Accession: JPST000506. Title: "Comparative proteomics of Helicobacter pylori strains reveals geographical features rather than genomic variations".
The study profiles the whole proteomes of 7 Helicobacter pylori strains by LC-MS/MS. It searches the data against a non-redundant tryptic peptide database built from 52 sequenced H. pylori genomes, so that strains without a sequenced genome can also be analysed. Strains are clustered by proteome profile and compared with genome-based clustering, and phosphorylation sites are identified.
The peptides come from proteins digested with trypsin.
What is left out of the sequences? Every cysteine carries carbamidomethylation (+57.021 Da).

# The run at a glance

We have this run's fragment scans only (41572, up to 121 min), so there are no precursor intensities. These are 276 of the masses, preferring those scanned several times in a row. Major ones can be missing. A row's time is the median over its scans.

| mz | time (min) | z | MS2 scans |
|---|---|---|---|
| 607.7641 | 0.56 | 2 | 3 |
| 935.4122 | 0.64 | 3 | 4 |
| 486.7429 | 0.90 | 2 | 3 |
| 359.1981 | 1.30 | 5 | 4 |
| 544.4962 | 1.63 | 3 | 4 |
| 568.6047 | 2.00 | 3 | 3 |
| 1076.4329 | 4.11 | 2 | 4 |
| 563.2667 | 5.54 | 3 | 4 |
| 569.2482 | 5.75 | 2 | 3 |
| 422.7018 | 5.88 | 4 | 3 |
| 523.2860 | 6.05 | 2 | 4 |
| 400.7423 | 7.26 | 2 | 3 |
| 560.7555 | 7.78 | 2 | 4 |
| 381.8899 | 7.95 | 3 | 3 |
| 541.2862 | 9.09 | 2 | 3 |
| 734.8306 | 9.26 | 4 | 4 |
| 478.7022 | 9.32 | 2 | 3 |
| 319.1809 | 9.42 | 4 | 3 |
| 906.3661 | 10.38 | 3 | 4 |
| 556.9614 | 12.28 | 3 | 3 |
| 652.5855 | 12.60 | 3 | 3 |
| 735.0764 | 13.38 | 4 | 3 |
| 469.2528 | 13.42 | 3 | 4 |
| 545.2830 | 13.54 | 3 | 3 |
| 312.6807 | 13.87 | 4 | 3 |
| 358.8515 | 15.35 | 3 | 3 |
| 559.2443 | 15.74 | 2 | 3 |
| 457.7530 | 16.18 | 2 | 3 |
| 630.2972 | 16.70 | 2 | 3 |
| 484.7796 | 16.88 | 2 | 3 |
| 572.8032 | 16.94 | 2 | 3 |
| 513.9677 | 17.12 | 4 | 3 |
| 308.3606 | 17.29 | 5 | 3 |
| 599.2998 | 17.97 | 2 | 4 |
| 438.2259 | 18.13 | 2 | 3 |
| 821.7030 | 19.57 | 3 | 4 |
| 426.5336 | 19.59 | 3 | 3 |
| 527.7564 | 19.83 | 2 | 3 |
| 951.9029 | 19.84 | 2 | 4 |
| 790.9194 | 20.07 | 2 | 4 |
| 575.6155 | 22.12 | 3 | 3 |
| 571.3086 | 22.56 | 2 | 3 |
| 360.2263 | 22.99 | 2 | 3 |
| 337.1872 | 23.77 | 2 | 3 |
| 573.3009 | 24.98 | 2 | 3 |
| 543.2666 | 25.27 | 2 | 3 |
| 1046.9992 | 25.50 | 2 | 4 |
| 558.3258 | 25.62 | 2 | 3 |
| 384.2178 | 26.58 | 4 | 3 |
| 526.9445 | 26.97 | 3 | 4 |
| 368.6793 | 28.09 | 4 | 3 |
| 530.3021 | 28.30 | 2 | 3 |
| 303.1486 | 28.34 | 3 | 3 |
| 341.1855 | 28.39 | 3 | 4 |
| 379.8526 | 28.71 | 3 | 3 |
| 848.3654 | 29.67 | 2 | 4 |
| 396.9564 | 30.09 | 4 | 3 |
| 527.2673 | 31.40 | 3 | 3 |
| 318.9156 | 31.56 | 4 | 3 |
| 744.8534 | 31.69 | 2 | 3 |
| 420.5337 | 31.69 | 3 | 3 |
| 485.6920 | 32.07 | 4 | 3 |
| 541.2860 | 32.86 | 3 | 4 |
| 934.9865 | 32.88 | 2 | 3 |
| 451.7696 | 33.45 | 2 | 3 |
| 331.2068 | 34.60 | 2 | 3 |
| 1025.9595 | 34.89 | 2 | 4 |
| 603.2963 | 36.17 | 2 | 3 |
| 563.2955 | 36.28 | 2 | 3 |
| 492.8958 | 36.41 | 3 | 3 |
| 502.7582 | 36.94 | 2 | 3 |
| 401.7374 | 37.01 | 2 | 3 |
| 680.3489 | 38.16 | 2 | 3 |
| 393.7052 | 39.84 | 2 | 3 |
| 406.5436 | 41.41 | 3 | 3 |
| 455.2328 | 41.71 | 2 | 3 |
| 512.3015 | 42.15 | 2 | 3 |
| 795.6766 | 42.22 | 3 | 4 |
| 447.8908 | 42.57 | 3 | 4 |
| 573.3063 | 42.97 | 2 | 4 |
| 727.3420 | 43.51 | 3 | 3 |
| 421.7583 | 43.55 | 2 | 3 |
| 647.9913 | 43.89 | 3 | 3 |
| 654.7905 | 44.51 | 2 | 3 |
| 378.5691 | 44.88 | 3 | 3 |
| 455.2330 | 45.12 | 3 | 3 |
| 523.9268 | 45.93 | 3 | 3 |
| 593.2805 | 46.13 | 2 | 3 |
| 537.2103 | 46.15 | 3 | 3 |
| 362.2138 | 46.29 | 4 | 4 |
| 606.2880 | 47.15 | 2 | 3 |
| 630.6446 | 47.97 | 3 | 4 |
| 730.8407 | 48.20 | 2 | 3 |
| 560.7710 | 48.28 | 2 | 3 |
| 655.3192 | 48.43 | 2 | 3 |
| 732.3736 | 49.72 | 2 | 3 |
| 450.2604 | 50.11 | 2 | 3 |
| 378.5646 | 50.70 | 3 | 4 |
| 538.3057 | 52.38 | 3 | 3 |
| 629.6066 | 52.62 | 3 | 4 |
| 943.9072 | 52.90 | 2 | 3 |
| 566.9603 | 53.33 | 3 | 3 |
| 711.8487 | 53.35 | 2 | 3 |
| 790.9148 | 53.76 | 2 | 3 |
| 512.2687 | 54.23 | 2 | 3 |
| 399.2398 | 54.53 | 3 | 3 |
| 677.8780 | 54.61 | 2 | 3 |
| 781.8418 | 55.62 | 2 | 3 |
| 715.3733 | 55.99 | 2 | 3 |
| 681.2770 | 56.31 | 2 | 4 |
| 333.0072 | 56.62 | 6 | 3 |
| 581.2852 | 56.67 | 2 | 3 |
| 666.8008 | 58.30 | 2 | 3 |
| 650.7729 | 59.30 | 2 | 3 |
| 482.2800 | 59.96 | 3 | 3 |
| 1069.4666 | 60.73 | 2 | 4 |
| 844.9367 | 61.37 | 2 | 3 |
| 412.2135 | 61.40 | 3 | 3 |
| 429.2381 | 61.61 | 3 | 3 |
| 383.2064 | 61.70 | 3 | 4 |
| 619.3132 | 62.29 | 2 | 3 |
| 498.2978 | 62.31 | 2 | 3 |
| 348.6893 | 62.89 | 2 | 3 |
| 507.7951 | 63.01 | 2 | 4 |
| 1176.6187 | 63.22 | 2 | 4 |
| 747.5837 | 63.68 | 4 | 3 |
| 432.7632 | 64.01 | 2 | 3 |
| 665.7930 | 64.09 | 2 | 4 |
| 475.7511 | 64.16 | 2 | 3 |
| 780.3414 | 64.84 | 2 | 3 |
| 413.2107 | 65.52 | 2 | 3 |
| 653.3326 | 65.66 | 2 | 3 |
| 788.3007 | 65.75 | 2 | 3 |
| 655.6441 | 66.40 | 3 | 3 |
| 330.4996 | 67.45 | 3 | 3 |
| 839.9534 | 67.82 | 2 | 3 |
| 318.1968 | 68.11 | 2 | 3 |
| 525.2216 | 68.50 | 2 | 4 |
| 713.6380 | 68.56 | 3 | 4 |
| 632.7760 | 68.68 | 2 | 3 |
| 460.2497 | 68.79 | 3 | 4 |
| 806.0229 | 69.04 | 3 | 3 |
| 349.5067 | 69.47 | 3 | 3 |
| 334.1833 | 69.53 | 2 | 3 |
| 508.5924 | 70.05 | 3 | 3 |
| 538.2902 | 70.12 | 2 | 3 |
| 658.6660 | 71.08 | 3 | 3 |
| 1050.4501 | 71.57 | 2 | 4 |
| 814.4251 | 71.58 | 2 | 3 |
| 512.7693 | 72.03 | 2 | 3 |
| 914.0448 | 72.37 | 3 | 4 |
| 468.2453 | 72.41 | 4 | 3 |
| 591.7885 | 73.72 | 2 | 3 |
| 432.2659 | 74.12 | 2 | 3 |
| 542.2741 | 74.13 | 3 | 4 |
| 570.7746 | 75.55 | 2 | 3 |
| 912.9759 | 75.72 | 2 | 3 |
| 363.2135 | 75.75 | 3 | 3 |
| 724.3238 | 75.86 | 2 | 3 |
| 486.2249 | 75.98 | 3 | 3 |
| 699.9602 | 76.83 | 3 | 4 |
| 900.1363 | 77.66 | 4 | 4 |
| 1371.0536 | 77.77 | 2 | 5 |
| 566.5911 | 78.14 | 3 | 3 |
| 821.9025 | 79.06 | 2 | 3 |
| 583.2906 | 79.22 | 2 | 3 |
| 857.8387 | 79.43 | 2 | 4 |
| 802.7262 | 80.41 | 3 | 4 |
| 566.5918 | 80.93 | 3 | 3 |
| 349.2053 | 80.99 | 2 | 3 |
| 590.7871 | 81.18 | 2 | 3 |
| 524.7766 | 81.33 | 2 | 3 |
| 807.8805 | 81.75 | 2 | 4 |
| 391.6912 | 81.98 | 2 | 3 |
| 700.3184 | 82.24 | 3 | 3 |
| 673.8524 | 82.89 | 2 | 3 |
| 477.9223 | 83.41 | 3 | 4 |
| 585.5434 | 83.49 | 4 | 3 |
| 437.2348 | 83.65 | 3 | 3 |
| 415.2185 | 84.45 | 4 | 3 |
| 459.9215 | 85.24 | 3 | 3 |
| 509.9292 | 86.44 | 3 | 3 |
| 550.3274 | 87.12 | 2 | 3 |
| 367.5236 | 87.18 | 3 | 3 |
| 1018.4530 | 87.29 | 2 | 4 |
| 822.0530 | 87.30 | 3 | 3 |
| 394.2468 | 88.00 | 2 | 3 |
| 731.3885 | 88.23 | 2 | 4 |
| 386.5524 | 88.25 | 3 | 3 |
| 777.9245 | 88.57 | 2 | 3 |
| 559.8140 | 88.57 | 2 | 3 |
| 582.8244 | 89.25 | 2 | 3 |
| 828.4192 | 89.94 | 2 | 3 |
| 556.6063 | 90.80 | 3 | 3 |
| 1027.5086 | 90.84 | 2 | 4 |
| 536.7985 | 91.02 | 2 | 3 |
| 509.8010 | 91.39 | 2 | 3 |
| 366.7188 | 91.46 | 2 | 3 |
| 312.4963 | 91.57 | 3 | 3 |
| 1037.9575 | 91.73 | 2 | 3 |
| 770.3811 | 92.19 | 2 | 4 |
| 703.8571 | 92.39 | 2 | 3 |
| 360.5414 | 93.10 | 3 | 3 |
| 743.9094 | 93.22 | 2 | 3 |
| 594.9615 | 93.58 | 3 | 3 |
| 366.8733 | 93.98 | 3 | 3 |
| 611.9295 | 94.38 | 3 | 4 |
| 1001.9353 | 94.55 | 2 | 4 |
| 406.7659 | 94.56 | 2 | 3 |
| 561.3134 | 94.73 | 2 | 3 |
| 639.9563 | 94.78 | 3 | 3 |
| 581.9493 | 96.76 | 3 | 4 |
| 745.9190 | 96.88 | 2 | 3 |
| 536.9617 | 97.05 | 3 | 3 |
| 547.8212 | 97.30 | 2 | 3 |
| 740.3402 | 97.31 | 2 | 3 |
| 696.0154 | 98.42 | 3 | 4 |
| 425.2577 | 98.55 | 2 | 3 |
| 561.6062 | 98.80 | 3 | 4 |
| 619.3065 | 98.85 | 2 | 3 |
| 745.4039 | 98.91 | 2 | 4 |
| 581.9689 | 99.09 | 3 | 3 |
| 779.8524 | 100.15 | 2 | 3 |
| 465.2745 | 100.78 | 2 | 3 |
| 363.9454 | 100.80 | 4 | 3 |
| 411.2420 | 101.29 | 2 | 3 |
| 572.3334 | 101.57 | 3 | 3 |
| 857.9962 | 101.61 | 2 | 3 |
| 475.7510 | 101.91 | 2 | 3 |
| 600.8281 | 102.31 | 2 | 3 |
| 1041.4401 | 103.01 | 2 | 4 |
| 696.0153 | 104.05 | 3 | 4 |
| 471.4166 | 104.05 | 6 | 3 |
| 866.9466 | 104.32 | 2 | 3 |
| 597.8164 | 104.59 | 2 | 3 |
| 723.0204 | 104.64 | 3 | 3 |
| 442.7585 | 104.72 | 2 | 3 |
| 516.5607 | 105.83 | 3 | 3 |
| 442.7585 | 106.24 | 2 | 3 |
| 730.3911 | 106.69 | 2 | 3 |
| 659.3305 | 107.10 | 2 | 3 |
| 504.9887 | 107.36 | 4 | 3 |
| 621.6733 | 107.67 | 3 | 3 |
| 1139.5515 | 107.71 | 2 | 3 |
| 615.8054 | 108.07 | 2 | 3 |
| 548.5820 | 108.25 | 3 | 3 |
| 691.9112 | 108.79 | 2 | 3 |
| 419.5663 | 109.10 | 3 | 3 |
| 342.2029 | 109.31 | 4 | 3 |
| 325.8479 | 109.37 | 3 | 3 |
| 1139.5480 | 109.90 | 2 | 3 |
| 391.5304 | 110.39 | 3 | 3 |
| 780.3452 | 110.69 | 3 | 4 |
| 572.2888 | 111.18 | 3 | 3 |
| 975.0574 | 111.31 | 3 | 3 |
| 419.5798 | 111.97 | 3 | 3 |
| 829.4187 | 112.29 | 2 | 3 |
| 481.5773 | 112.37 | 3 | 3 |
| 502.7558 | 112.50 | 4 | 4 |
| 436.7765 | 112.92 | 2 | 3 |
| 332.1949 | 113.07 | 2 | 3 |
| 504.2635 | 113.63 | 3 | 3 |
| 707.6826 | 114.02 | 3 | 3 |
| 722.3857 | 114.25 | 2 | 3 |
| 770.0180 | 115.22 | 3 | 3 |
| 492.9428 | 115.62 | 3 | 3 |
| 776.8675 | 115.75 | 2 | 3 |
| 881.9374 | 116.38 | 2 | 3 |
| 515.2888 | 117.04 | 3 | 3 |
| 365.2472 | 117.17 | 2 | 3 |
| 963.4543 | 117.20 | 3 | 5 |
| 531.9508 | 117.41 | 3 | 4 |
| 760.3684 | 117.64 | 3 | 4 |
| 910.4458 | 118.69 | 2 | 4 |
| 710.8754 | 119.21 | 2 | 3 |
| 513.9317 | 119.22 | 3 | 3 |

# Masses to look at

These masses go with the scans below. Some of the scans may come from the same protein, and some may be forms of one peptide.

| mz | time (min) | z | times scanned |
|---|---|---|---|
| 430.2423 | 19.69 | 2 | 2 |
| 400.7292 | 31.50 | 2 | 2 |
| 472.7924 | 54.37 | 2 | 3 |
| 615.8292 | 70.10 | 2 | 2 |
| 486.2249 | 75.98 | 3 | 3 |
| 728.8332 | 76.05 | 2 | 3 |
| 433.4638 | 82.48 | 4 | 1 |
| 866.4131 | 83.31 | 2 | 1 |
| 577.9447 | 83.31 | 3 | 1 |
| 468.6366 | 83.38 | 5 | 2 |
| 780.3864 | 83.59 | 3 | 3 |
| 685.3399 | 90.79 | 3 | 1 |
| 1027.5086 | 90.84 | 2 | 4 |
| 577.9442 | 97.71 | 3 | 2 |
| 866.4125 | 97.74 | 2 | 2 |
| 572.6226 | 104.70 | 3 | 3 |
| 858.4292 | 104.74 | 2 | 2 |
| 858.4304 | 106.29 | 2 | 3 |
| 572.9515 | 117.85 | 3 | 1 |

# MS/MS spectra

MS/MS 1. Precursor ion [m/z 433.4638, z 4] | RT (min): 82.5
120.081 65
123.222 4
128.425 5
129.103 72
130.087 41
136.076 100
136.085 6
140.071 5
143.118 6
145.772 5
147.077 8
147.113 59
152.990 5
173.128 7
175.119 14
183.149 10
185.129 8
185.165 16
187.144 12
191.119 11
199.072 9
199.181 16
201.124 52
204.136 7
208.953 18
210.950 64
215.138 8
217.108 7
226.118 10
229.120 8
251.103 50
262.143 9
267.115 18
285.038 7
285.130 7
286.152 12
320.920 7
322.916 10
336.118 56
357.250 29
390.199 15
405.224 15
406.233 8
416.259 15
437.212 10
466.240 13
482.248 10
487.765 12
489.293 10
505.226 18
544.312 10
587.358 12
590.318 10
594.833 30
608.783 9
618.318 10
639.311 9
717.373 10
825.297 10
Proposed peptides:
1. DGYIVTNNHVIDGADK [90%]
Protein: HtrA (htrA, A0A5P6A791)
Matched peaks:
- y1 +K, 147.11
- y2 +D, 262.14
- y4 +GA, 390.20
- y5 +D, 505.23
- y6 +I, 618.32
- y7 +V, 717.37
- b3 +DGY, 336.12
- y1-H2O, 129.10
- y1-NH3, 130.09
- imm. Y, 136.08

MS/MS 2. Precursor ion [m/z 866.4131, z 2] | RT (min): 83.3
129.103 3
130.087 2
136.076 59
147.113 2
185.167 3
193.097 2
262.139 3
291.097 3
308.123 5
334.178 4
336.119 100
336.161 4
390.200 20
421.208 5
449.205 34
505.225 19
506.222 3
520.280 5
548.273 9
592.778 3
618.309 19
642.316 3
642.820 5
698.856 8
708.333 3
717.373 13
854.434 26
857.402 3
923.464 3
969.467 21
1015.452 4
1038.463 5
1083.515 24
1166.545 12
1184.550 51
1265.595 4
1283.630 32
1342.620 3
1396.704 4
Compared with scan 1, the neutral mass is about 0.99 Da heavier. Recurring here: scan 1's b3, y1, y2, y4, y5, y6 and y7.
Proposed peptides:
1. DGYIVTNN(+0.98)HVIDGADK [90%]
2. DGYIVTN(+0.98)NHVIDGADK [10%]
Localization is not certain.
Protein: HtrA (htrA, A0A5P6A791)
Matched peaks (first sequence):
- y1 +K, 147.11
- y2 +D, 262.14
- y4 +GA, 390.20
- y5 +D, 505.23
- y6 +I, 618.31
- y7 +V, 717.37
- y8 +H, 854.43
- y9 +N(+0.98), 969.47
- y10 +N, 1083.52
- y11 +T, 1184.55
- y11++, 592.78
- y12 +V, 1283.63
- y12++, 642.32
- y13 +I, 1396.70
- y13++, 698.86
- b3 +DGY, 336.12
- b4 +I, 449.21
- b5 +V, 548.27
- b9, 1015.45
- b12 +VID, 1342.62
- y1-H2O, 129.10
- y1-NH3, 130.09
- y11-H2O, 1166.55
- y12-H2O, 1265.60
- a3, 308.12
- a4, 421.21
- a5, 520.28
- precursor-H2O++, 857.40
- internal GYI, 334.18
- imm. Y, 136.08

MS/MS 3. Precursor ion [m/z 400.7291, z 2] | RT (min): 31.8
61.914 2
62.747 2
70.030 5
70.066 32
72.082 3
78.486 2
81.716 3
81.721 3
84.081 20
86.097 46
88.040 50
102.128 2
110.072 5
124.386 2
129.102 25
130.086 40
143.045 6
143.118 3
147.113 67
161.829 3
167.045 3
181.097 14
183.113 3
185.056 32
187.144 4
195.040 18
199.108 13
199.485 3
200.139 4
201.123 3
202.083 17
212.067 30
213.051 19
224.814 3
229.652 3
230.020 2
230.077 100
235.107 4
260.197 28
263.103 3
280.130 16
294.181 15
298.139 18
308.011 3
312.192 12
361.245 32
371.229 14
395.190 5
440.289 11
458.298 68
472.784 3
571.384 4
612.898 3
Proposed peptides:
1. DNLPTIK [99%]
Protein: HtrA (htrA, A0A5P6A791)
Matched peaks:
- y1 +K, 147.11
- y2 +I, 260.20
- y3 +T, 361.25
- y4 +P, 458.30
- y4++, 229.65
- y5 +L, 571.38
- b2 +DN, 230.08
- y1-H2O, 129.10
- y1-NH3, 130.09
- y4-H2O, 440.29
- b2-H2O, 212.07
- b2-NH3, 213.05
- a1, 88.04
- a2, 202.08
- internal PT-H2O, 181.10
- internal PT, 199.11
- internal LPT-H2O, 294.18
- internal LPT, 312.19
- imm. P, 70.07
- imm. K-NH3, 84.08
- imm. L/I, 86.10

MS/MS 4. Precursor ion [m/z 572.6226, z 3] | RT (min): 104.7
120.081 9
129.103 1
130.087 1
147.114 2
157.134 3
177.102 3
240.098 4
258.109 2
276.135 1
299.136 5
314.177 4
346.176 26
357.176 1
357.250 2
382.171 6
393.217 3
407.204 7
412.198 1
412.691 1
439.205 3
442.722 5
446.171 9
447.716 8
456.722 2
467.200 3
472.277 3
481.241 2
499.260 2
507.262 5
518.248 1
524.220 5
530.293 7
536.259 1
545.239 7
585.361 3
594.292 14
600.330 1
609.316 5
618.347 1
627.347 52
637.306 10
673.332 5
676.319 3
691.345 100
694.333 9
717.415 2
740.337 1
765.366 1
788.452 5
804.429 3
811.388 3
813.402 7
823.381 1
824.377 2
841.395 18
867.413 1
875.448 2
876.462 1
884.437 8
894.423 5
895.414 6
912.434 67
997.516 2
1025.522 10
Proposed peptides:
1. TGGNHGIGFAIPSNM(+15.99)VK [99%]
Protein: HtrA (htrA, A0A5P6A791)
Matched peaks:
- y1 +K, 147.11
- y3 +M(+15.99)V, 393.22
- y4 +N, 507.26
- y5 +S, 594.29
- y6 +P, 691.35
- y6++, 346.18
- y7 +I, 804.43
- b5, 467.20
- b6 +G, 524.22
- b7 +I, 637.31
- b8 +G, 694.33
- b9 +F, 841.40
- b10 +A, 912.43
- b10++, 456.72
- b11 +I, 1025.52
- y1-H2O, 129.10
- y1-NH3, 130.09
- y5-CH4SO, 530.29
- y6-CH4SO, 627.35
- y6-H2O, 673.33
- y6-CH4SO++, 314.18
- b8-H2O, 676.32
- b9-H2O, 823.38
- b9-NH3, 824.38
- b9-H2O++, 412.20
- b9-NH3++, 412.69
- b10-H2O, 894.42
- b10-NH3, 895.41
- b10-H2O++, 447.72
- a5, 439.21
- a9, 813.40
- a10, 884.44
- a11, 997.52
- internal GFA, 276.14
- internal PSN, 299.14
- internal PSNM(+15.99), 446.17
- internal PSNM(+15.99)V, 545.24
- imm. F, 120.08

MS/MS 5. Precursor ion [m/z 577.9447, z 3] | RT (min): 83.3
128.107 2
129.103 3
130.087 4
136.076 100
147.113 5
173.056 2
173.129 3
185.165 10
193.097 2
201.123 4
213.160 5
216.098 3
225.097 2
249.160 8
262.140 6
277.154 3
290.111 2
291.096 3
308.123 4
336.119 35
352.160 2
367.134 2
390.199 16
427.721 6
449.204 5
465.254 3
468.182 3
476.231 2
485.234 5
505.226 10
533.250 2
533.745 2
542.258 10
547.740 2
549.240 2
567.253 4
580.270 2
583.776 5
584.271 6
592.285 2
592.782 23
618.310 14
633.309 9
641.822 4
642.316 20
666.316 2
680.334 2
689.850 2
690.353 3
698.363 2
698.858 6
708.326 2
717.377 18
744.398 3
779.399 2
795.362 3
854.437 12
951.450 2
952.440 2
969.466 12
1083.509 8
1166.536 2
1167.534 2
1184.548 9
Same neutral mass as scan 2, at another charge and at about the same time. Recurring here: scan 2's y7, y8, y9, y10, y11, y11++, y12++ and y13++.
Proposed peptides:
1. DGYIVTNN(+0.98)HVIDGADK [98%]
Protein: HtrA (htrA, A0A5P6A791)
Matched peaks:
- y1 +K, 147.11
- y2 +D, 262.14
- y4 +GA, 390.20
- y5 +D, 505.23
- y6 +I, 618.31
- y7 +V, 717.38
- y8 +H, 854.44
- y8++, 427.72
- y9 +N(+0.98), 969.47
- y9++, 485.23
- y10 +N, 1083.51
- y10++, 542.26
- y11 +T, 1184.55
- y11++, 592.78
- y12++ +V, 642.32
- y13++ +I, 698.86
- b2 +DG, 173.06
- b3 +Y, 336.12
- b4 +I, 449.20
- y1-H2O, 129.10
- y1-NH3, 130.09
- y9-H2O, 951.45
- y9-NH3, 952.44
- y9-H2O++, 476.23
- y10-H2O++, 533.25
- y10-NH3++, 533.75
- y11-H2O, 1166.54
- y11-NH3, 1167.53
- y11-H2O++, 583.78
- y11-NH3++, 584.27
- y12-H2O++, 633.31
- y13-H2O++, 689.85
- a3, 308.12
- internal VT-CO, 173.13
- internal IV-CO, 185.17
- internal VT, 201.12
- internal IV, 213.16
- internal TN, 216.10
- internal YI-CO, 249.16
- internal YI, 277.15
- internal N(+0.98)HV, 352.16
- internal NN(+0.98)H, 367.13
- internal TNN(+0.98)H, 468.18
- imm. Y, 136.08
- y13-H2O++ M+1, 690.35

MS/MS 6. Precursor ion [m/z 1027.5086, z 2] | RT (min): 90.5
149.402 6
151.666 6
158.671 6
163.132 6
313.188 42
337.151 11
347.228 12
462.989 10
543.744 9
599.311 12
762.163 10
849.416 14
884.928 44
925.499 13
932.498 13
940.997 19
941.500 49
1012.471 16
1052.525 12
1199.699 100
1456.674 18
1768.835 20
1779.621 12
Proposed peptides:
1. VSVPSKDDTIYSYHDSIK [90%]
Protein: HtrA (htrA, A0A5P6A791)
Matched peaks:
- y3 +SIK, 347.23
- y5 +HD, 599.31
- y7 +SY, 849.42
- y8 +Y, 1012.47
- y12, 1456.67
- y15 +PSK, 1768.84
- y15++, 884.93
- internal PSK, 313.19

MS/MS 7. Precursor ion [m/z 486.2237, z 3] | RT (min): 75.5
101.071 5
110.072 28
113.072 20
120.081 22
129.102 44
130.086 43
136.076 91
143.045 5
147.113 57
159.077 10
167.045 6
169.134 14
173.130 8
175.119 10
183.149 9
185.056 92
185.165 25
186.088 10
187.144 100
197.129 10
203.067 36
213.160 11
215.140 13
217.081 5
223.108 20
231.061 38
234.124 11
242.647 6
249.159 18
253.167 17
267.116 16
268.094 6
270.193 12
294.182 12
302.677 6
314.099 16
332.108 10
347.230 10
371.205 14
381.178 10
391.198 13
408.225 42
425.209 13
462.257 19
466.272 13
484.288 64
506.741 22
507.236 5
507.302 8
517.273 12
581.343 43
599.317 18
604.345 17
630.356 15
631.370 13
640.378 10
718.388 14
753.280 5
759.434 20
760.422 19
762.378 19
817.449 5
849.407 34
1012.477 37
Compared with scan 6, the neutral mass is about 597.35 Da lighter. The peaks in common include scan 6's y3, y5, y7 and y8.
Proposed peptides:
1. DDTIYSYHDSIK [99%]
Protein: HtrA (htrA, A0A5P6A791)
Matched peaks:
- y1 +K, 147.11
- y3 +SI, 347.23
- y4 +D, 462.26
- y5 +H, 599.32
- y6 +Y, 762.38
- y7 +S, 849.41
- y7++, 425.21
- y8 +Y, 1012.48
- y8++, 506.74
- b2 +DD, 231.06
- b3 +T, 332.11
- y1-H2O, 129.10
- y1-NH3, 130.09
- b3-H2O, 314.10
- a2, 203.07
- imm. H, 110.07
- imm. Y, 136.08

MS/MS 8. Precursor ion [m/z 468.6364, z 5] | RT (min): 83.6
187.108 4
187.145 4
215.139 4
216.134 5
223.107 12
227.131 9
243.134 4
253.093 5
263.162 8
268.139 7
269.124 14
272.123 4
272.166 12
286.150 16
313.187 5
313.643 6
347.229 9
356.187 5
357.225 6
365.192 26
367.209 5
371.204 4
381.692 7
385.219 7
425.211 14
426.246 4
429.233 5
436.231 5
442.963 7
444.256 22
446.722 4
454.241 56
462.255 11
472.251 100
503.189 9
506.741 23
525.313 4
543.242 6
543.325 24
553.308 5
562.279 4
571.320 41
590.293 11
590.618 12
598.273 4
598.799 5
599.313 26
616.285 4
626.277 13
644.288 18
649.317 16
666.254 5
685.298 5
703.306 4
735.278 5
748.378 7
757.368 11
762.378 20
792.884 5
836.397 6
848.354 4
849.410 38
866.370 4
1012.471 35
Relative to scan 6, this peptide measures about 285.14 Da heavier. The peaks in common include scan 6's y3, y5, y7 and y8.
Proposed peptides:
1. ERVSVPSKDDTIYSYHDSIK [99%]
Protein: HtrA (htrA, A0A5P6A791)
Matched peaks:
- y3 +SIK, 347.23
- y4 +D, 462.26
- y5 +H, 599.31
- y6 +Y, 762.38
- y6++, 381.69
- y7 +S, 849.41
- y7++, 425.21
- y8 +Y, 1012.47
- y8++, 506.74
- y13++, 792.88
- y14++ +S, 836.40
- b2 +ER, 286.15
- b3 +V, 385.22
- b4 +S, 472.25
- b5 +V, 571.32
- b2-H2O, 268.14
- b2-NH3, 269.12
- b3-H2O, 367.21
- b4-H2O, 454.24
- b5-H2O, 553.31
- b11-H2O++, 598.80
- a3, 357.23
- a4, 444.26
- a5, 543.33
- internal TI-CO, 187.15
- internal TI, 215.14
- internal SK, 216.13
- internal HD, 253.09
- internal PSK, 313.19
- internal SYHD, 503.19
- internal PSKDD, 543.24
- internal PSKDDT, 644.29
Probably co-isolated: SVIEVEVSENTAK [z=3] - b2 187.11, b4 429.23, y5 562.28, y6 649.32, y7 748.38

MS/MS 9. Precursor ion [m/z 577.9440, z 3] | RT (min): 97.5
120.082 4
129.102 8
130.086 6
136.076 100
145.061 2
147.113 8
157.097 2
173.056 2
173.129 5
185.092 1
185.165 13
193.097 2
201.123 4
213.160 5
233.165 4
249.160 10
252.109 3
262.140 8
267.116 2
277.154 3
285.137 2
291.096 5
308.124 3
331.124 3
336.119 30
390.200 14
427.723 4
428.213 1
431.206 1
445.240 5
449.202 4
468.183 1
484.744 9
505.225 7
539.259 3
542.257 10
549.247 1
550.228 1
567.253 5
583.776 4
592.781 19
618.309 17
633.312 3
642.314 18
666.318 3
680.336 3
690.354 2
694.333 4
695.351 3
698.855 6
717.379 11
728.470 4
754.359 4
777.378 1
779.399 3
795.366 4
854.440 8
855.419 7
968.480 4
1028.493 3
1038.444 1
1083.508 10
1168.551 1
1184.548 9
Same neutral mass as scan 2, at another charge, but 14 min later. A modification may sit on another residue here, which would move the fragments between the two sites. The peaks in common include scan 2's y6, y7, y8, y10, y11, y11++, y12++ and y13++.
Proposed peptides:
1. DGYIVTN(+0.98)NHVIDGADK [98%]
Protein: HtrA (htrA, A0A5P6A791)
Matched peaks:
- y1 +K, 147.11
- y2 +D, 262.14
- y4 +GA, 390.20
- y5 +D, 505.23
- y6 +I, 618.31
- y7 +V, 717.38
- y8 +H, 854.44
- y8++, 427.72
- y9 +N, 968.48
- y9++, 484.74
- y10 +N(+0.98), 1083.51
- y10++, 542.26
- y11 +T, 1184.55
- y11++, 592.78
- y12++ +V, 642.31
- y13++ +I, 698.86
- b2 +DG, 173.06
- b3 +Y, 336.12
- b4 +I, 449.20
- y1-H2O, 129.10
- y1-NH3, 130.09
- y11-H2O++, 583.78
- y12-H2O++, 633.31
- b10-NH3++, 549.25
- a2, 145.06
- a3, 308.12
- internal VT-CO, 173.13
- internal IV-CO, 185.17
- internal VT, 201.12
- internal IV, 213.16
- internal YI-CO, 249.16
- internal NH, 252.11
- internal YI, 277.15
- internal TN(+0.98)N, 331.12
- internal TN(+0.98)NH, 468.18
- imm. Y, 136.08

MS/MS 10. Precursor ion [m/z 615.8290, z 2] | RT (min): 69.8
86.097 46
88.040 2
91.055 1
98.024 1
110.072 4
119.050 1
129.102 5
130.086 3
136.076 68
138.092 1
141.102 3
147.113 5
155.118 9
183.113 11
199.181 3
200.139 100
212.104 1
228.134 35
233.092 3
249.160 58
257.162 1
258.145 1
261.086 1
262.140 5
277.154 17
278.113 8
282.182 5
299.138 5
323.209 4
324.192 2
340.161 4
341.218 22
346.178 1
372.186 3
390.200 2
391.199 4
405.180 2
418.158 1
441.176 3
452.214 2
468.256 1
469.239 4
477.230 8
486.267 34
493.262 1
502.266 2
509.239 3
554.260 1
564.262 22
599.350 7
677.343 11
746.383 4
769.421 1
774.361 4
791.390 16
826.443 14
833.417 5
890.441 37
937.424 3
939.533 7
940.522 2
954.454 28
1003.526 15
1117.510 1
Proposed peptides:
1. NLIGSM(+15.99)LPNQK [99%]
Protein: HtrA (htrA, A0A5P6A791)
Matched peaks:
- y1 +K, 147.11
- y4 +PNQ, 486.27
- y5 +L, 599.35
- y6 +M(+15.99), 746.38
- y7 +S, 833.42
- y8 +G, 890.44
- y9 +I, 1003.53
- y9++, 502.27
- b2 +NL, 228.13
- b3 +I, 341.22
- y1-H2O, 129.10
- y1-NH3, 130.09
- y2-H2O, 257.16
- y2-NH3, 258.15
- y3-NH3, 372.19
- y4-H2O, 468.26
- y4-NH3, 469.24
- y7-CH4SO, 769.42
- y8-CH4SO, 826.44
- y9-H2O++, 493.26
- b3-H2O, 323.21
- b3-NH3, 324.19
- a2, 200.14
- internal PN, 212.10
- internal PNQ, 340.16
- internal IGSM(+15.99), 405.18
- imm. L/I, 86.10
Probably co-isolated: LYYNLSSQDK [z=2] - y2 262.14, b2 277.15, y3 390.20, y4 477.23, b4 554.26, y5 564.26, y6 677.34, y7 791.39, y8 954.45, y9 1117.51

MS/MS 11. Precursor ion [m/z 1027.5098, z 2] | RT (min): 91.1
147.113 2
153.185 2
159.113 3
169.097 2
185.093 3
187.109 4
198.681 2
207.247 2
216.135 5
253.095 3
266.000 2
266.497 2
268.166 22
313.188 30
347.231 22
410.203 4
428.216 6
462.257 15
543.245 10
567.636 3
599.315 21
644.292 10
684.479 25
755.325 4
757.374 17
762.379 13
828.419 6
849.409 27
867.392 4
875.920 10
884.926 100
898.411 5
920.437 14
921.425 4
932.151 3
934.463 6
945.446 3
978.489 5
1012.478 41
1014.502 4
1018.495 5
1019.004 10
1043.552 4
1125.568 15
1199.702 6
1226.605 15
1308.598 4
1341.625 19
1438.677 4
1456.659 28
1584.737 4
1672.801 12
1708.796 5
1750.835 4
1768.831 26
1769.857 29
Same precursor as scan 6. The peaks in common include scan 6's y3, y5, y7, y8, y12, y15 and y15++.
Proposed peptides:
1. VSVPSKDDTIYSYHDSIK [99%]
Protein: HtrA (htrA, A0A5P6A791)
Matched peaks:
- y1 +K, 147.11
- y3 +SI, 347.23
- y4 +D, 462.26
- y5 +H, 599.32
- y6 +Y, 762.38
- y7 +S, 849.41
- y8 +Y, 1012.48
- y9 +I, 1125.57
- y10 +T, 1226.61
- y11 +D, 1341.63
- y12 +D, 1456.66
- y13 +K, 1584.74
- y15 +PS, 1768.83
- y15++, 884.93
- y16++ +V, 934.46
- b2 +VS, 187.11
- b8, 828.42
- y15-H2O, 1750.84
- y15-H2O++, 875.92
- b2-H2O, 169.10
- b3-H2O, 268.17
- b13-NH3, 1438.68
- b17-H2O++, 945.45
- a2, 159.11
- precursor-H2O++, 1018.50
- precursor-NH3++, 1019.00
- internal PS, 185.09
- internal SK, 216.14
- internal HD, 253.10
- internal PSK, 313.19
- internal PSKD, 428.22
- internal PSKDD, 543.25
- internal PSKDDT, 644.29

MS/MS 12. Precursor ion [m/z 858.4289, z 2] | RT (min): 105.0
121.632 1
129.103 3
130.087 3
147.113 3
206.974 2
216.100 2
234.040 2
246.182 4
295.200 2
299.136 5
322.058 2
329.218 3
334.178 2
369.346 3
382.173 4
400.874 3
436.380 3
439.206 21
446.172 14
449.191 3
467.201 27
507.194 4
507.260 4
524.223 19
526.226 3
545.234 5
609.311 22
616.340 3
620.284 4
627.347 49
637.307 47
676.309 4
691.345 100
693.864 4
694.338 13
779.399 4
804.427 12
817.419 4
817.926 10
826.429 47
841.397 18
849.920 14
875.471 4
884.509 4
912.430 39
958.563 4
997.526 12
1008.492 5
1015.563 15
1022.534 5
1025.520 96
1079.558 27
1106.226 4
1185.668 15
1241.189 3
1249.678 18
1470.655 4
The same neutral mass as scan 4, at another charge and at about the same time. The peaks in common include scan 4's b8, b9, b10, b11, y1, y4, y6 and y7.
Proposed peptides:
1. TGGNHGIGFAIPSNM(+15.99)VK [99%]
Protein: HtrA (htrA, A0A5P6A791)
Matched peaks:
- y1 +K, 147.11
- y2 +V, 246.18
- y4 +NM(+15.99), 507.26
- y6 +PS, 691.35
- y7 +I, 804.43
- y8 +A, 875.47
- y9 +F, 1022.53
- y10 +G, 1079.56
- y12 +GI, 1249.68
- y13++ +H, 693.86
- y15++ +GN, 779.40
- b3 +TGG, 216.10
- b5 +NH, 467.20
- b6 +G, 524.22
- b7 +I, 637.31
- b8 +G, 694.34
- b9 +F, 841.40
- b10 +A, 912.43
- b11 +I, 1025.52
- y1-H2O, 129.10
- y1-NH3, 130.09
- y3-CH4SO, 329.22
- y6-CH4SO, 627.35
- y10-CH4SO, 1015.56
- y12-CH4SO, 1185.67
- b5-H2O, 449.19
- b6-NH3, 507.19
- b7-NH3, 620.28
- b11-NH3, 1008.49
- a5, 439.21
- a7, 609.31
- a11, 997.53
- precursor-CH4SO++, 826.43
- precursor-NH3++, 849.92
- internal PSN, 299.14
- internal PSNM(+15.99), 446.17

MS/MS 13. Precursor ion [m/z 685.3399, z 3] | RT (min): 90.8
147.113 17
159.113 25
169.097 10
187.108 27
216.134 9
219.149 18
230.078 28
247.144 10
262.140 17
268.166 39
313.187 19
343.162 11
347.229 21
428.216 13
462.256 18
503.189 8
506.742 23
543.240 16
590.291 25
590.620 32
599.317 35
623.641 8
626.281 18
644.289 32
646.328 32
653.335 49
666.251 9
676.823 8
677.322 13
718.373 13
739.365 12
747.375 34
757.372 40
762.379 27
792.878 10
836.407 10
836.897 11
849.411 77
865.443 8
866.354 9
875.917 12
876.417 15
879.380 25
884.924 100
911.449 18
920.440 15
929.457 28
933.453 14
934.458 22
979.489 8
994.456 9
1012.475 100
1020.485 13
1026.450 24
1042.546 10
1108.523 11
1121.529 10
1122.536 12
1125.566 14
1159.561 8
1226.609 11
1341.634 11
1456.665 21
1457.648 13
Same neutral mass as scan 6, in a different charge state and at about the same time. The peaks in common include scan 6's y3, y5, y7, y8, y12 and y15++.
Proposed peptides:
1. VSVPSKDDTIYSYHDSIK [99%]
Protein: HtrA (htrA, A0A5P6A791)
Matched peaks:
- y1 +K, 147.11
- y3 +SI, 347.23
- y4 +D, 462.26
- y5 +H, 599.32
- y6 +Y, 762.38
- y7 +S, 849.41
- y8 +Y, 1012.48
- y8++, 506.74
- y9 +I, 1125.57
- y10 +T, 1226.61
- y11 +D, 1341.63
- y12 +D, 1456.67
- y13++ +K, 792.88
- y15++ +PS, 884.92
- y16++ +V, 934.46
- b2 +VS, 187.11
- b9, 929.46
- b10 +I, 1042.55
- y8-H2O, 994.46
- y9-NH3, 1108.52
- y15-H2O++, 875.92
- y15-NH3++, 876.42
- b2-H2O, 169.10
- b3-H2O, 268.17
- b9-H2O, 911.45
- a2, 159.11
- internal SK, 216.13
- internal PSK, 313.19
- internal PSKD, 428.22
- internal SYHD, 503.19
- internal PSKDD, 543.24
- internal PSKDDT, 644.29
Probably co-isolated: VFTSWTGGGAAASR [z=2] - b2 247.14, y8 646.33, y9 747.38, y10 933.45, y11 1020.49, y12 1121.53

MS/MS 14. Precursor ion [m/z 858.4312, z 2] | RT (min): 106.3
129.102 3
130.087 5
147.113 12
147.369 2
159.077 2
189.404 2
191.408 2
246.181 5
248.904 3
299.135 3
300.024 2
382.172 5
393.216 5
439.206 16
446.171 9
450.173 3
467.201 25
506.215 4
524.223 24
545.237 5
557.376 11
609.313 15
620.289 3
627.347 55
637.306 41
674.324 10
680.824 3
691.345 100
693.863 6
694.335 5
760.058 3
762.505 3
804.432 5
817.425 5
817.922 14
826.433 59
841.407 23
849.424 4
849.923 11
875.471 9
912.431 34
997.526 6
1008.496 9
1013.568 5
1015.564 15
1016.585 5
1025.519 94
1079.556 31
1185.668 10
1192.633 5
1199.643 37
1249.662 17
Same neutral mass as scan 4, in a different charge state, but 2 min later. The peaks in common include that scan's b8, b9, b10, b11, y1, y3, y6 and y7.
Proposed peptides:
1. TGGNHGIGFAIPSNM(+15.99)VK [99%]
Protein: HtrA (htrA, A0A5P6A791)
Matched peaks:
- y1 +K, 147.11
- y2 +V, 246.18
- y3 +M(+15.99), 393.22
- y6 +PSN, 691.35
- y7 +I, 804.43
- y8 +A, 875.47
- y10 +GF, 1079.56
- y11 +I, 1192.63
- y12 +G, 1249.66
- y13++ +H, 693.86
- b2 +TG, 159.08
- b5 +GNH, 467.20
- b6 +G, 524.22
- b7 +I, 637.31
- b8 +G, 694.34
- b9 +F, 841.41
- b10 +A, 912.43
- b11 +I, 1025.52
- y1-H2O, 129.10
- y1-NH3, 130.09
- y6-CH4SO, 627.35
- y6-NH3, 674.32
- y10-CH4SO, 1015.56
- y12-CH4SO, 1185.67
- b5-NH3, 450.17
- b6-H2O, 506.22
- b7-NH3, 620.29
- b11-NH3, 1008.50
- a5, 439.21
- a7, 609.31
- a11, 997.53
- precursor-CH4SO++, 826.43
- precursor-H2O++, 849.42
- precursor-NH3++, 849.92
- internal PSN, 299.14
- internal PSNM(+15.99), 446.17
- internal PSNM(+15.99)V, 545.24

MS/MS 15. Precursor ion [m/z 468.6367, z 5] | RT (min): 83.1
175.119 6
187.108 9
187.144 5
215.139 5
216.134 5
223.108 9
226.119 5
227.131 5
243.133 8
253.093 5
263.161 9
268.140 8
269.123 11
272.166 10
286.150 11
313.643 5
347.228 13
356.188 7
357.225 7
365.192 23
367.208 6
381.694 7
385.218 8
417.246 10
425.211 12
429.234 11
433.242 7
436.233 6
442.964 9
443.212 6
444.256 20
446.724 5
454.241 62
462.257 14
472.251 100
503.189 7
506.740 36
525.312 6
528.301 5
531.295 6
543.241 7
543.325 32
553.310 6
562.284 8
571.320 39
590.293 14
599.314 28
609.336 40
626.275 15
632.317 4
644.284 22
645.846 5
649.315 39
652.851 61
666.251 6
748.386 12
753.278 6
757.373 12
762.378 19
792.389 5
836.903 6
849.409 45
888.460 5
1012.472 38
Same precursor as scan 8. Recurring here: scan 8's y4, y5, y6, y6++, y7, y7++, y8 and y8++.
Proposed peptides:
1. ERVSVPSKDDTIYSYHDSIK [99%]
Protein: HtrA (htrA, A0A5P6A791)
Matched peaks:
- y3 +SIK, 347.23
- y4 +D, 462.26
- y5 +H, 599.31
- y6 +Y, 762.38
- y6++, 381.69
- y7 +S, 849.41
- y7++, 425.21
- y8 +Y, 1012.47
- y8++, 506.74
- b2 +ER, 286.15
- b3 +V, 385.22
- b4 +S, 472.25
- b5 +V, 571.32
- b2-H2O, 268.14
- b2-NH3, 269.12
- b3-H2O, 367.21
- b4-H2O, 454.24
- b5-H2O, 553.31
- a3, 357.23
- a4, 444.26
- a5, 543.33
- internal VS, 187.11
- internal TI-CO, 187.14
- internal TI, 215.14
- internal SK, 216.13
- internal HD, 253.09
- internal SYHD, 503.19
- internal PSKDD, 543.24
- internal PSKDDT, 644.28

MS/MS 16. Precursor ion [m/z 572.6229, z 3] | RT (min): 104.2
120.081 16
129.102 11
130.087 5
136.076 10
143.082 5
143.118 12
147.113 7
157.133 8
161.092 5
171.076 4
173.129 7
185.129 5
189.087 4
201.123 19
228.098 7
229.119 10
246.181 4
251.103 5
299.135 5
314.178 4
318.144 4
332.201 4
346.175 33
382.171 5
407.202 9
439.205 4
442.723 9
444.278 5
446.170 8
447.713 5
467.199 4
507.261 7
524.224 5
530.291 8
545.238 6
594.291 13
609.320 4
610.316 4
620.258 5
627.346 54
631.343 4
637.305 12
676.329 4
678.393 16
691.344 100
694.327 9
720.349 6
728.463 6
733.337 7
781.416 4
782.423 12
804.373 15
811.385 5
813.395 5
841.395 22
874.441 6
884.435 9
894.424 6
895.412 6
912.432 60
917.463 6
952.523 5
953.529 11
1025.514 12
The same precursor as scan 4. The peaks in common include that scan's b9, b10, b11, y1, y4, y5, y6 and y6++.
Proposed peptides:
1. TGGNHGIGFAIPSNM(+15.99)VK [99%]
Protein: HtrA (htrA, A0A5P6A791)
Matched peaks:
- y1 +K, 147.11
- y2 +V, 246.18
- y4 +NM(+15.99), 507.26
- y5 +S, 594.29
- y6 +P, 691.34
- y6++, 346.18
- b5, 467.20
- b6 +G, 524.22
- b7 +I, 637.31
- b8 +G, 694.33
- b9 +F, 841.40
- b10 +A, 912.43
- b11 +I, 1025.51
- y1-H2O, 129.10
- y1-NH3, 130.09
- y5-CH4SO, 530.29
- y6-CH4SO, 627.35
- y6-CH4SO++, 314.18
- b10-H2O, 894.42
- b10-NH3, 895.41
- b10-H2O++, 447.71
- a5, 439.21
- a9, 813.40
- a10, 884.44
- internal AI-CO, 157.13
- internal AI, 185.13
- internal PSN, 299.14
- internal PSNM(+15.99), 446.17
- internal PSNM(+15.99)V, 545.24
- imm. F, 120.08

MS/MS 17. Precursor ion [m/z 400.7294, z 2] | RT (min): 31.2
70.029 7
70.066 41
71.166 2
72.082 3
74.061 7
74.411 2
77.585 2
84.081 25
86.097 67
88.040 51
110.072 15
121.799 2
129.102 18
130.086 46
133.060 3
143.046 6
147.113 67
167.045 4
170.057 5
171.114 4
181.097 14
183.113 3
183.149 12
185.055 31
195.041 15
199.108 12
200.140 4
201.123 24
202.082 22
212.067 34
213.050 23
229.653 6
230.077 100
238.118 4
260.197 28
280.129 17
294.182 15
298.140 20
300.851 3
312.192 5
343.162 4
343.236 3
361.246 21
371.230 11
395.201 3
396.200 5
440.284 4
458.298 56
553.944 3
Same precursor as scan 3. Shared peaks include that scan's b2, y1, y2, y3, y4 and y4++.
Proposed peptides:
1. DNLPTIK [98%]
Protein: HtrA (htrA, A0A5P6A791)
Matched peaks:
- y1 +K, 147.11
- y2 +I, 260.20
- y3 +T, 361.25
- y4 +P, 458.30
- y4++, 229.65
- b2 +DN, 230.08
- b3 +L, 343.16
- y1-H2O, 129.10
- y1-NH3, 130.09
- y3-H2O, 343.24
- y4-H2O, 440.28
- b2-H2O, 212.07
- b2-NH3, 213.05
- a1, 88.04
- a2, 202.08
- internal PT-CO, 171.11
- internal PT-H2O, 181.10
- internal PT, 199.11
- internal LPT-H2O, 294.18
- internal LPT, 312.19
- imm. P, 70.07
- imm. T, 74.06
- imm. K-NH3, 84.08
- imm. L/I, 86.10

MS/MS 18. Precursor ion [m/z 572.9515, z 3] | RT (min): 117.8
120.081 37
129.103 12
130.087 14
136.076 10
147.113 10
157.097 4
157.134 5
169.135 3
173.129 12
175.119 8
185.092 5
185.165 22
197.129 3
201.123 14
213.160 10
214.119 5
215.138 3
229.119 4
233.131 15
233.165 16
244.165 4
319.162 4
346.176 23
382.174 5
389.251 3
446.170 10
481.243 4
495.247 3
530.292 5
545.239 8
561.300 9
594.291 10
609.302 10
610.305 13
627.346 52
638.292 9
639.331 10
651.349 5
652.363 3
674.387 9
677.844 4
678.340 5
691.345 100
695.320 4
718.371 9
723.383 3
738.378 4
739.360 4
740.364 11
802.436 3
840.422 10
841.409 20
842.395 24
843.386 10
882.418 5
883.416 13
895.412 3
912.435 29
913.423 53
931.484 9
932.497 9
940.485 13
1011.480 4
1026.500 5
Against scan 14, the neutral mass is about 0.98 Da heavier. The peaks in common include that scan's y1 and y6. Moved by the same mass: that scan's b7 to 638.29, b8 to 695.32, b9 to 842.40, b10 to 913.42, b11 to 1026.50.
Proposed peptides:
1. TGGN(+0.98)HGIGFAIPSNM(+15.99)VK [80%]
Protein: HtrA (htrA, A0A5P6A791), if the peptide is right
Matched peaks:
- y1 +K, 147.11
- y5, 594.29
- y6 +P, 691.35
- y6++, 346.18
- b7, 638.29
- b8 +G, 695.32
- b9 +F, 842.40
- b10 +A, 913.42
- b11 +I, 1026.50
- y1-H2O, 129.10
- y1-NH3, 130.09
- y5-CH4SO, 530.29
- y6-CH4SO, 627.35
- b10-H2O, 895.41
- internal PSNM(+15.99), 446.17
- internal PSNM(+15.99)V, 545.24
- imm. F, 120.08

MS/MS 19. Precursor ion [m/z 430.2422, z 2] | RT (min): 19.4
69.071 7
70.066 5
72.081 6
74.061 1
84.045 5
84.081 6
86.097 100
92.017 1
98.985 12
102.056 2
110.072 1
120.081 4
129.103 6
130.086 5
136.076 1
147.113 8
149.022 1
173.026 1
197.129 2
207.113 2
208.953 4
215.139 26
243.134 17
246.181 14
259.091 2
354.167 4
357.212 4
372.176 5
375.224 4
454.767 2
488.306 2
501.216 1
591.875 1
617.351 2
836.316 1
Proposed peptides:
1. IEEIEVK [99%]
Protein: a variant or close relative of HtrA (htrA, A0A5P6A791)
Matched peaks:
- y1 +K, 147.11
- y2 +V, 246.18
- y3 +E, 375.22
- y4 +I, 488.31
- y5 +E, 617.35
- b2 +IE, 243.13
- b3 +E, 372.18
- y1-H2O, 129.10
- y1-NH3, 130.09
- y3-H2O, 357.21
- b3-H2O, 354.17
- a2, 215.14
- internal EE, 259.09
- internal EEIE, 501.22
- imm. V, 72.08
- imm. E-H2O, 84.05
- imm. K-NH3, 84.08
- imm. L/I, 86.10
- imm. E, 102.06

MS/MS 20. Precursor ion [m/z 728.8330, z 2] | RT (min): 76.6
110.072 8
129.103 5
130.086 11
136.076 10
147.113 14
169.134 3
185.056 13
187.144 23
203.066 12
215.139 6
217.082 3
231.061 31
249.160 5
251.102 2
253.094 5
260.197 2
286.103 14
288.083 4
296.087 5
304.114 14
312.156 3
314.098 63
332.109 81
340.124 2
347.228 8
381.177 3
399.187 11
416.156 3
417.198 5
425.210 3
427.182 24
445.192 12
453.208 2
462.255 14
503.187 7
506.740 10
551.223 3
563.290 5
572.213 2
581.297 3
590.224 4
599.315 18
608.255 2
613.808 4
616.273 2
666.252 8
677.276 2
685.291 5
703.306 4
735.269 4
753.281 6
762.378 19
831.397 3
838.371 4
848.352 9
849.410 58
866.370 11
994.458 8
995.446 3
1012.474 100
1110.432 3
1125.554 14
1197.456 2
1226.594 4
Same neutral mass as scan 7, in a different charge state. Shared peaks include that scan's y3, y4, y5, y6, y7, y7++, y8 and y8++.
Proposed peptides:
1. DDTIYSYHDSIK [99%]
Protein: HtrA (htrA, A0A5P6A791)
Matched peaks:
- y1 +K, 147.11
- y2 +I, 260.20
- y3 +S, 347.23
- y4 +D, 462.26
- y5 +H, 599.32
- y6 +Y, 762.38
- y7 +S, 849.41
- y7++, 425.21
- y8 +Y, 1012.47
- y8++, 506.74
- y9 +I, 1125.55
- y10 +T, 1226.59
- y10++, 613.81
- b2 +DD, 231.06
- b3 +T, 332.11
- b4 +I, 445.19
- b5 +Y, 608.26
- b9, 1110.43
- y1-H2O, 129.10
- y1-NH3, 130.09
- y7-H2O, 831.40
- y8-H2O, 994.46
- y8-NH3, 995.45
- b3-H2O, 314.10
- b4-H2O, 427.18
- b6-H2O, 677.28
- a2, 203.07
- a3, 304.11
- a4, 417.20
- internal TI-CO, 187.14
- internal TI, 215.14
- internal DT, 217.08
- internal YS, 251.10
- internal HD, 253.09
- internal HDS, 340.12
- internal YHD, 416.16
- internal HDSI, 453.21
- internal SYHD, 503.19
- internal YSYH, 551.22
- imm. H, 110.07
- imm. Y, 136.08

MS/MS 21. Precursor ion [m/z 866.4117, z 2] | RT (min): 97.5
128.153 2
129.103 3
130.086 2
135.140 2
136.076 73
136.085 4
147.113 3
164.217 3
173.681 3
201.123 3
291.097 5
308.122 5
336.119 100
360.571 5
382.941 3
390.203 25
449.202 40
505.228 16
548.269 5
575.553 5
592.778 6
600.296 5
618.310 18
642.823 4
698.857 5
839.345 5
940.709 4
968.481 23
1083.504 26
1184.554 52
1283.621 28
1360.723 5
The same neutral mass as scan 9, in a different charge state and at about the same time. Shared peaks include that scan's y4, y5, y6, y9, y10, y11, y11++ and y13++.
Proposed peptides:
1. DGYIVTN(+0.98)NHVIDGADK [98%]
Protein: HtrA (htrA, A0A5P6A791)
Matched peaks:
- y1 +K, 147.11
- y4 +GAD, 390.20
- y5 +D, 505.23
- y6 +I, 618.31
- y9 +NHV, 968.48
- y10 +N(+0.98), 1083.50
- y11 +T, 1184.55
- y11++, 592.78
- y12 +V, 1283.62
- y13++ +I, 698.86
- b3 +DGY, 336.12
- b4 +I, 449.20
- b5 +V, 548.27
- y1-H2O, 129.10
- y1-NH3, 130.09
- y6-H2O, 600.30
- a3, 308.12
- internal VT, 201.12
- imm. Y, 136.08

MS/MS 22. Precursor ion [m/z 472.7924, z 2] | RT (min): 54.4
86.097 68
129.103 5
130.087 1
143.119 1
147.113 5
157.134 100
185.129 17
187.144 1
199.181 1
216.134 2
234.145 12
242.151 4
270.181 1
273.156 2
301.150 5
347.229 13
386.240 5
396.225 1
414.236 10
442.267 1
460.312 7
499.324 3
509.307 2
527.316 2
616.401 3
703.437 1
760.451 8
Proposed peptides:
1. ALGSGVIISK [99%]
Protein: HtrA (htrA, A0A5P6A791)
Matched peaks:
- y1 +K, 147.11
- y2 +S, 234.15
- y3 +I, 347.23
- y4 +I, 460.31
- y6 +GV, 616.40
- y7 +S, 703.44
- y8 +G, 760.45
- b2 +AL, 185.13
- b3 +G, 242.15
- y1-H2O, 129.10
- y1-NH3, 130.09
- y2-H2O, 216.13
- a2, 157.13
- internal GVI, 270.18
- internal GSGV, 301.15
- imm. L/I, 86.10

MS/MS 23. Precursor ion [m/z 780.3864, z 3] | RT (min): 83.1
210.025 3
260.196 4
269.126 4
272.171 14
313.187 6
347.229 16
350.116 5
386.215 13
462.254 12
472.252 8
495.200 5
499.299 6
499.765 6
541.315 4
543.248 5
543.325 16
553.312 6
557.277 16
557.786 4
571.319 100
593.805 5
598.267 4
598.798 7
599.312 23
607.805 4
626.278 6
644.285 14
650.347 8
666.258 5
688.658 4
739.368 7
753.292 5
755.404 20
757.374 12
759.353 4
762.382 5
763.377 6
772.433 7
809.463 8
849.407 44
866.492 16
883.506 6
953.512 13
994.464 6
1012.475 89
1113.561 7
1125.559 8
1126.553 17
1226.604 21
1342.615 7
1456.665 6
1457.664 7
Same neutral mass as scan 8, in a different charge state. Shared peaks include that scan's b4, b5, y3, y4, y5, y6, y7 and y8.
Proposed peptides:
1. ERVSVPSKDDTIYSYHDSIK [99%]
Protein: HtrA (htrA, A0A5P6A791)
Matched peaks:
- y2 +IK, 260.20
- y3 +S, 347.23
- y4 +D, 462.25
- y5 +H, 599.31
- y6 +Y, 762.38
- y7 +S, 849.41
- y8 +Y, 1012.48
- y9 +I, 1125.56
- y10 +T, 1226.60
- y12 +DD, 1456.67
- b4, 472.25
- b5 +V, 571.32
- b7 +PS, 755.40
- b8 +K, 883.51
- b9++ +D, 499.77
- b10 +D, 1113.56
- b10++, 557.28
- b11++ +T, 607.81
- y8-H2O, 994.46
- b2-NH3, 269.13
- b5-H2O, 553.31
- b11-H2O++, 598.80
- a5, 543.33
- internal PSK, 313.19
- internal PSKDDT, 644.29
- y12 M+1, 1457.66

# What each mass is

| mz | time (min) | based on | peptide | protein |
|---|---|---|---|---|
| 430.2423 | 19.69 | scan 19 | IEEIEVK | a variant or close relative of htrA |
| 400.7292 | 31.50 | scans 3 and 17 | DNLPTIK | htrA |
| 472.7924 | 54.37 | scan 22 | ALGSGVIISK | htrA |
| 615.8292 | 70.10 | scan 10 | NLIGSM(+15.99)LPNQK | htrA |
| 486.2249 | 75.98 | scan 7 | DDTIYSYHDSIK | htrA |
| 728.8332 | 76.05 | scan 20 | DDTIYSYHDSIK | htrA |
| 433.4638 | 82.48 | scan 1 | DGYIVTNNHVIDGADK | htrA |
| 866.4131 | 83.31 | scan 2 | DGYIVTNN(+0.98)HVIDGADK (site uncertain) | htrA |
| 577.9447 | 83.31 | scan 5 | DGYIVTNN(+0.98)HVIDGADK | htrA |
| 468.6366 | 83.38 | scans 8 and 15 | ERVSVPSKDDTIYSYHDSIK | htrA |
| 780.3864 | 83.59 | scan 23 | ERVSVPSKDDTIYSYHDSIK | htrA |
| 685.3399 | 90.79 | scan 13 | VSVPSKDDTIYSYHDSIK | htrA |
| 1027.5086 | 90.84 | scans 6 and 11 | VSVPSKDDTIYSYHDSIK | htrA |
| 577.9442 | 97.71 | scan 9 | DGYIVTN(+0.98)NHVIDGADK | htrA |
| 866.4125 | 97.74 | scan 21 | DGYIVTN(+0.98)NHVIDGADK | htrA |
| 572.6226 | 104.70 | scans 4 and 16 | TGGNHGIGFAIPSNM(+15.99)VK | htrA |
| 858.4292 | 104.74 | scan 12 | TGGNHGIGFAIPSNM(+15.99)VK | htrA |
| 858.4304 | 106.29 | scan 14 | TGGNHGIGFAIPSNM(+15.99)VK | htrA |
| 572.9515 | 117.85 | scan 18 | TGGN(+0.98)HGIGFAIPSNM(+15.99)VK (uncertain) | htrA, if the peptide is right |

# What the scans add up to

- Scans 1, 2, 3, 4, 5, 6, 7, 8, 9, 10, 11, 12, 13, 14, 15, 16, 17, 19, 20, 21, 22 and 23: 9 peptides of HtrA (htrA, A0A5P6A791) or of its close relatives. Scan 18 may belong here too.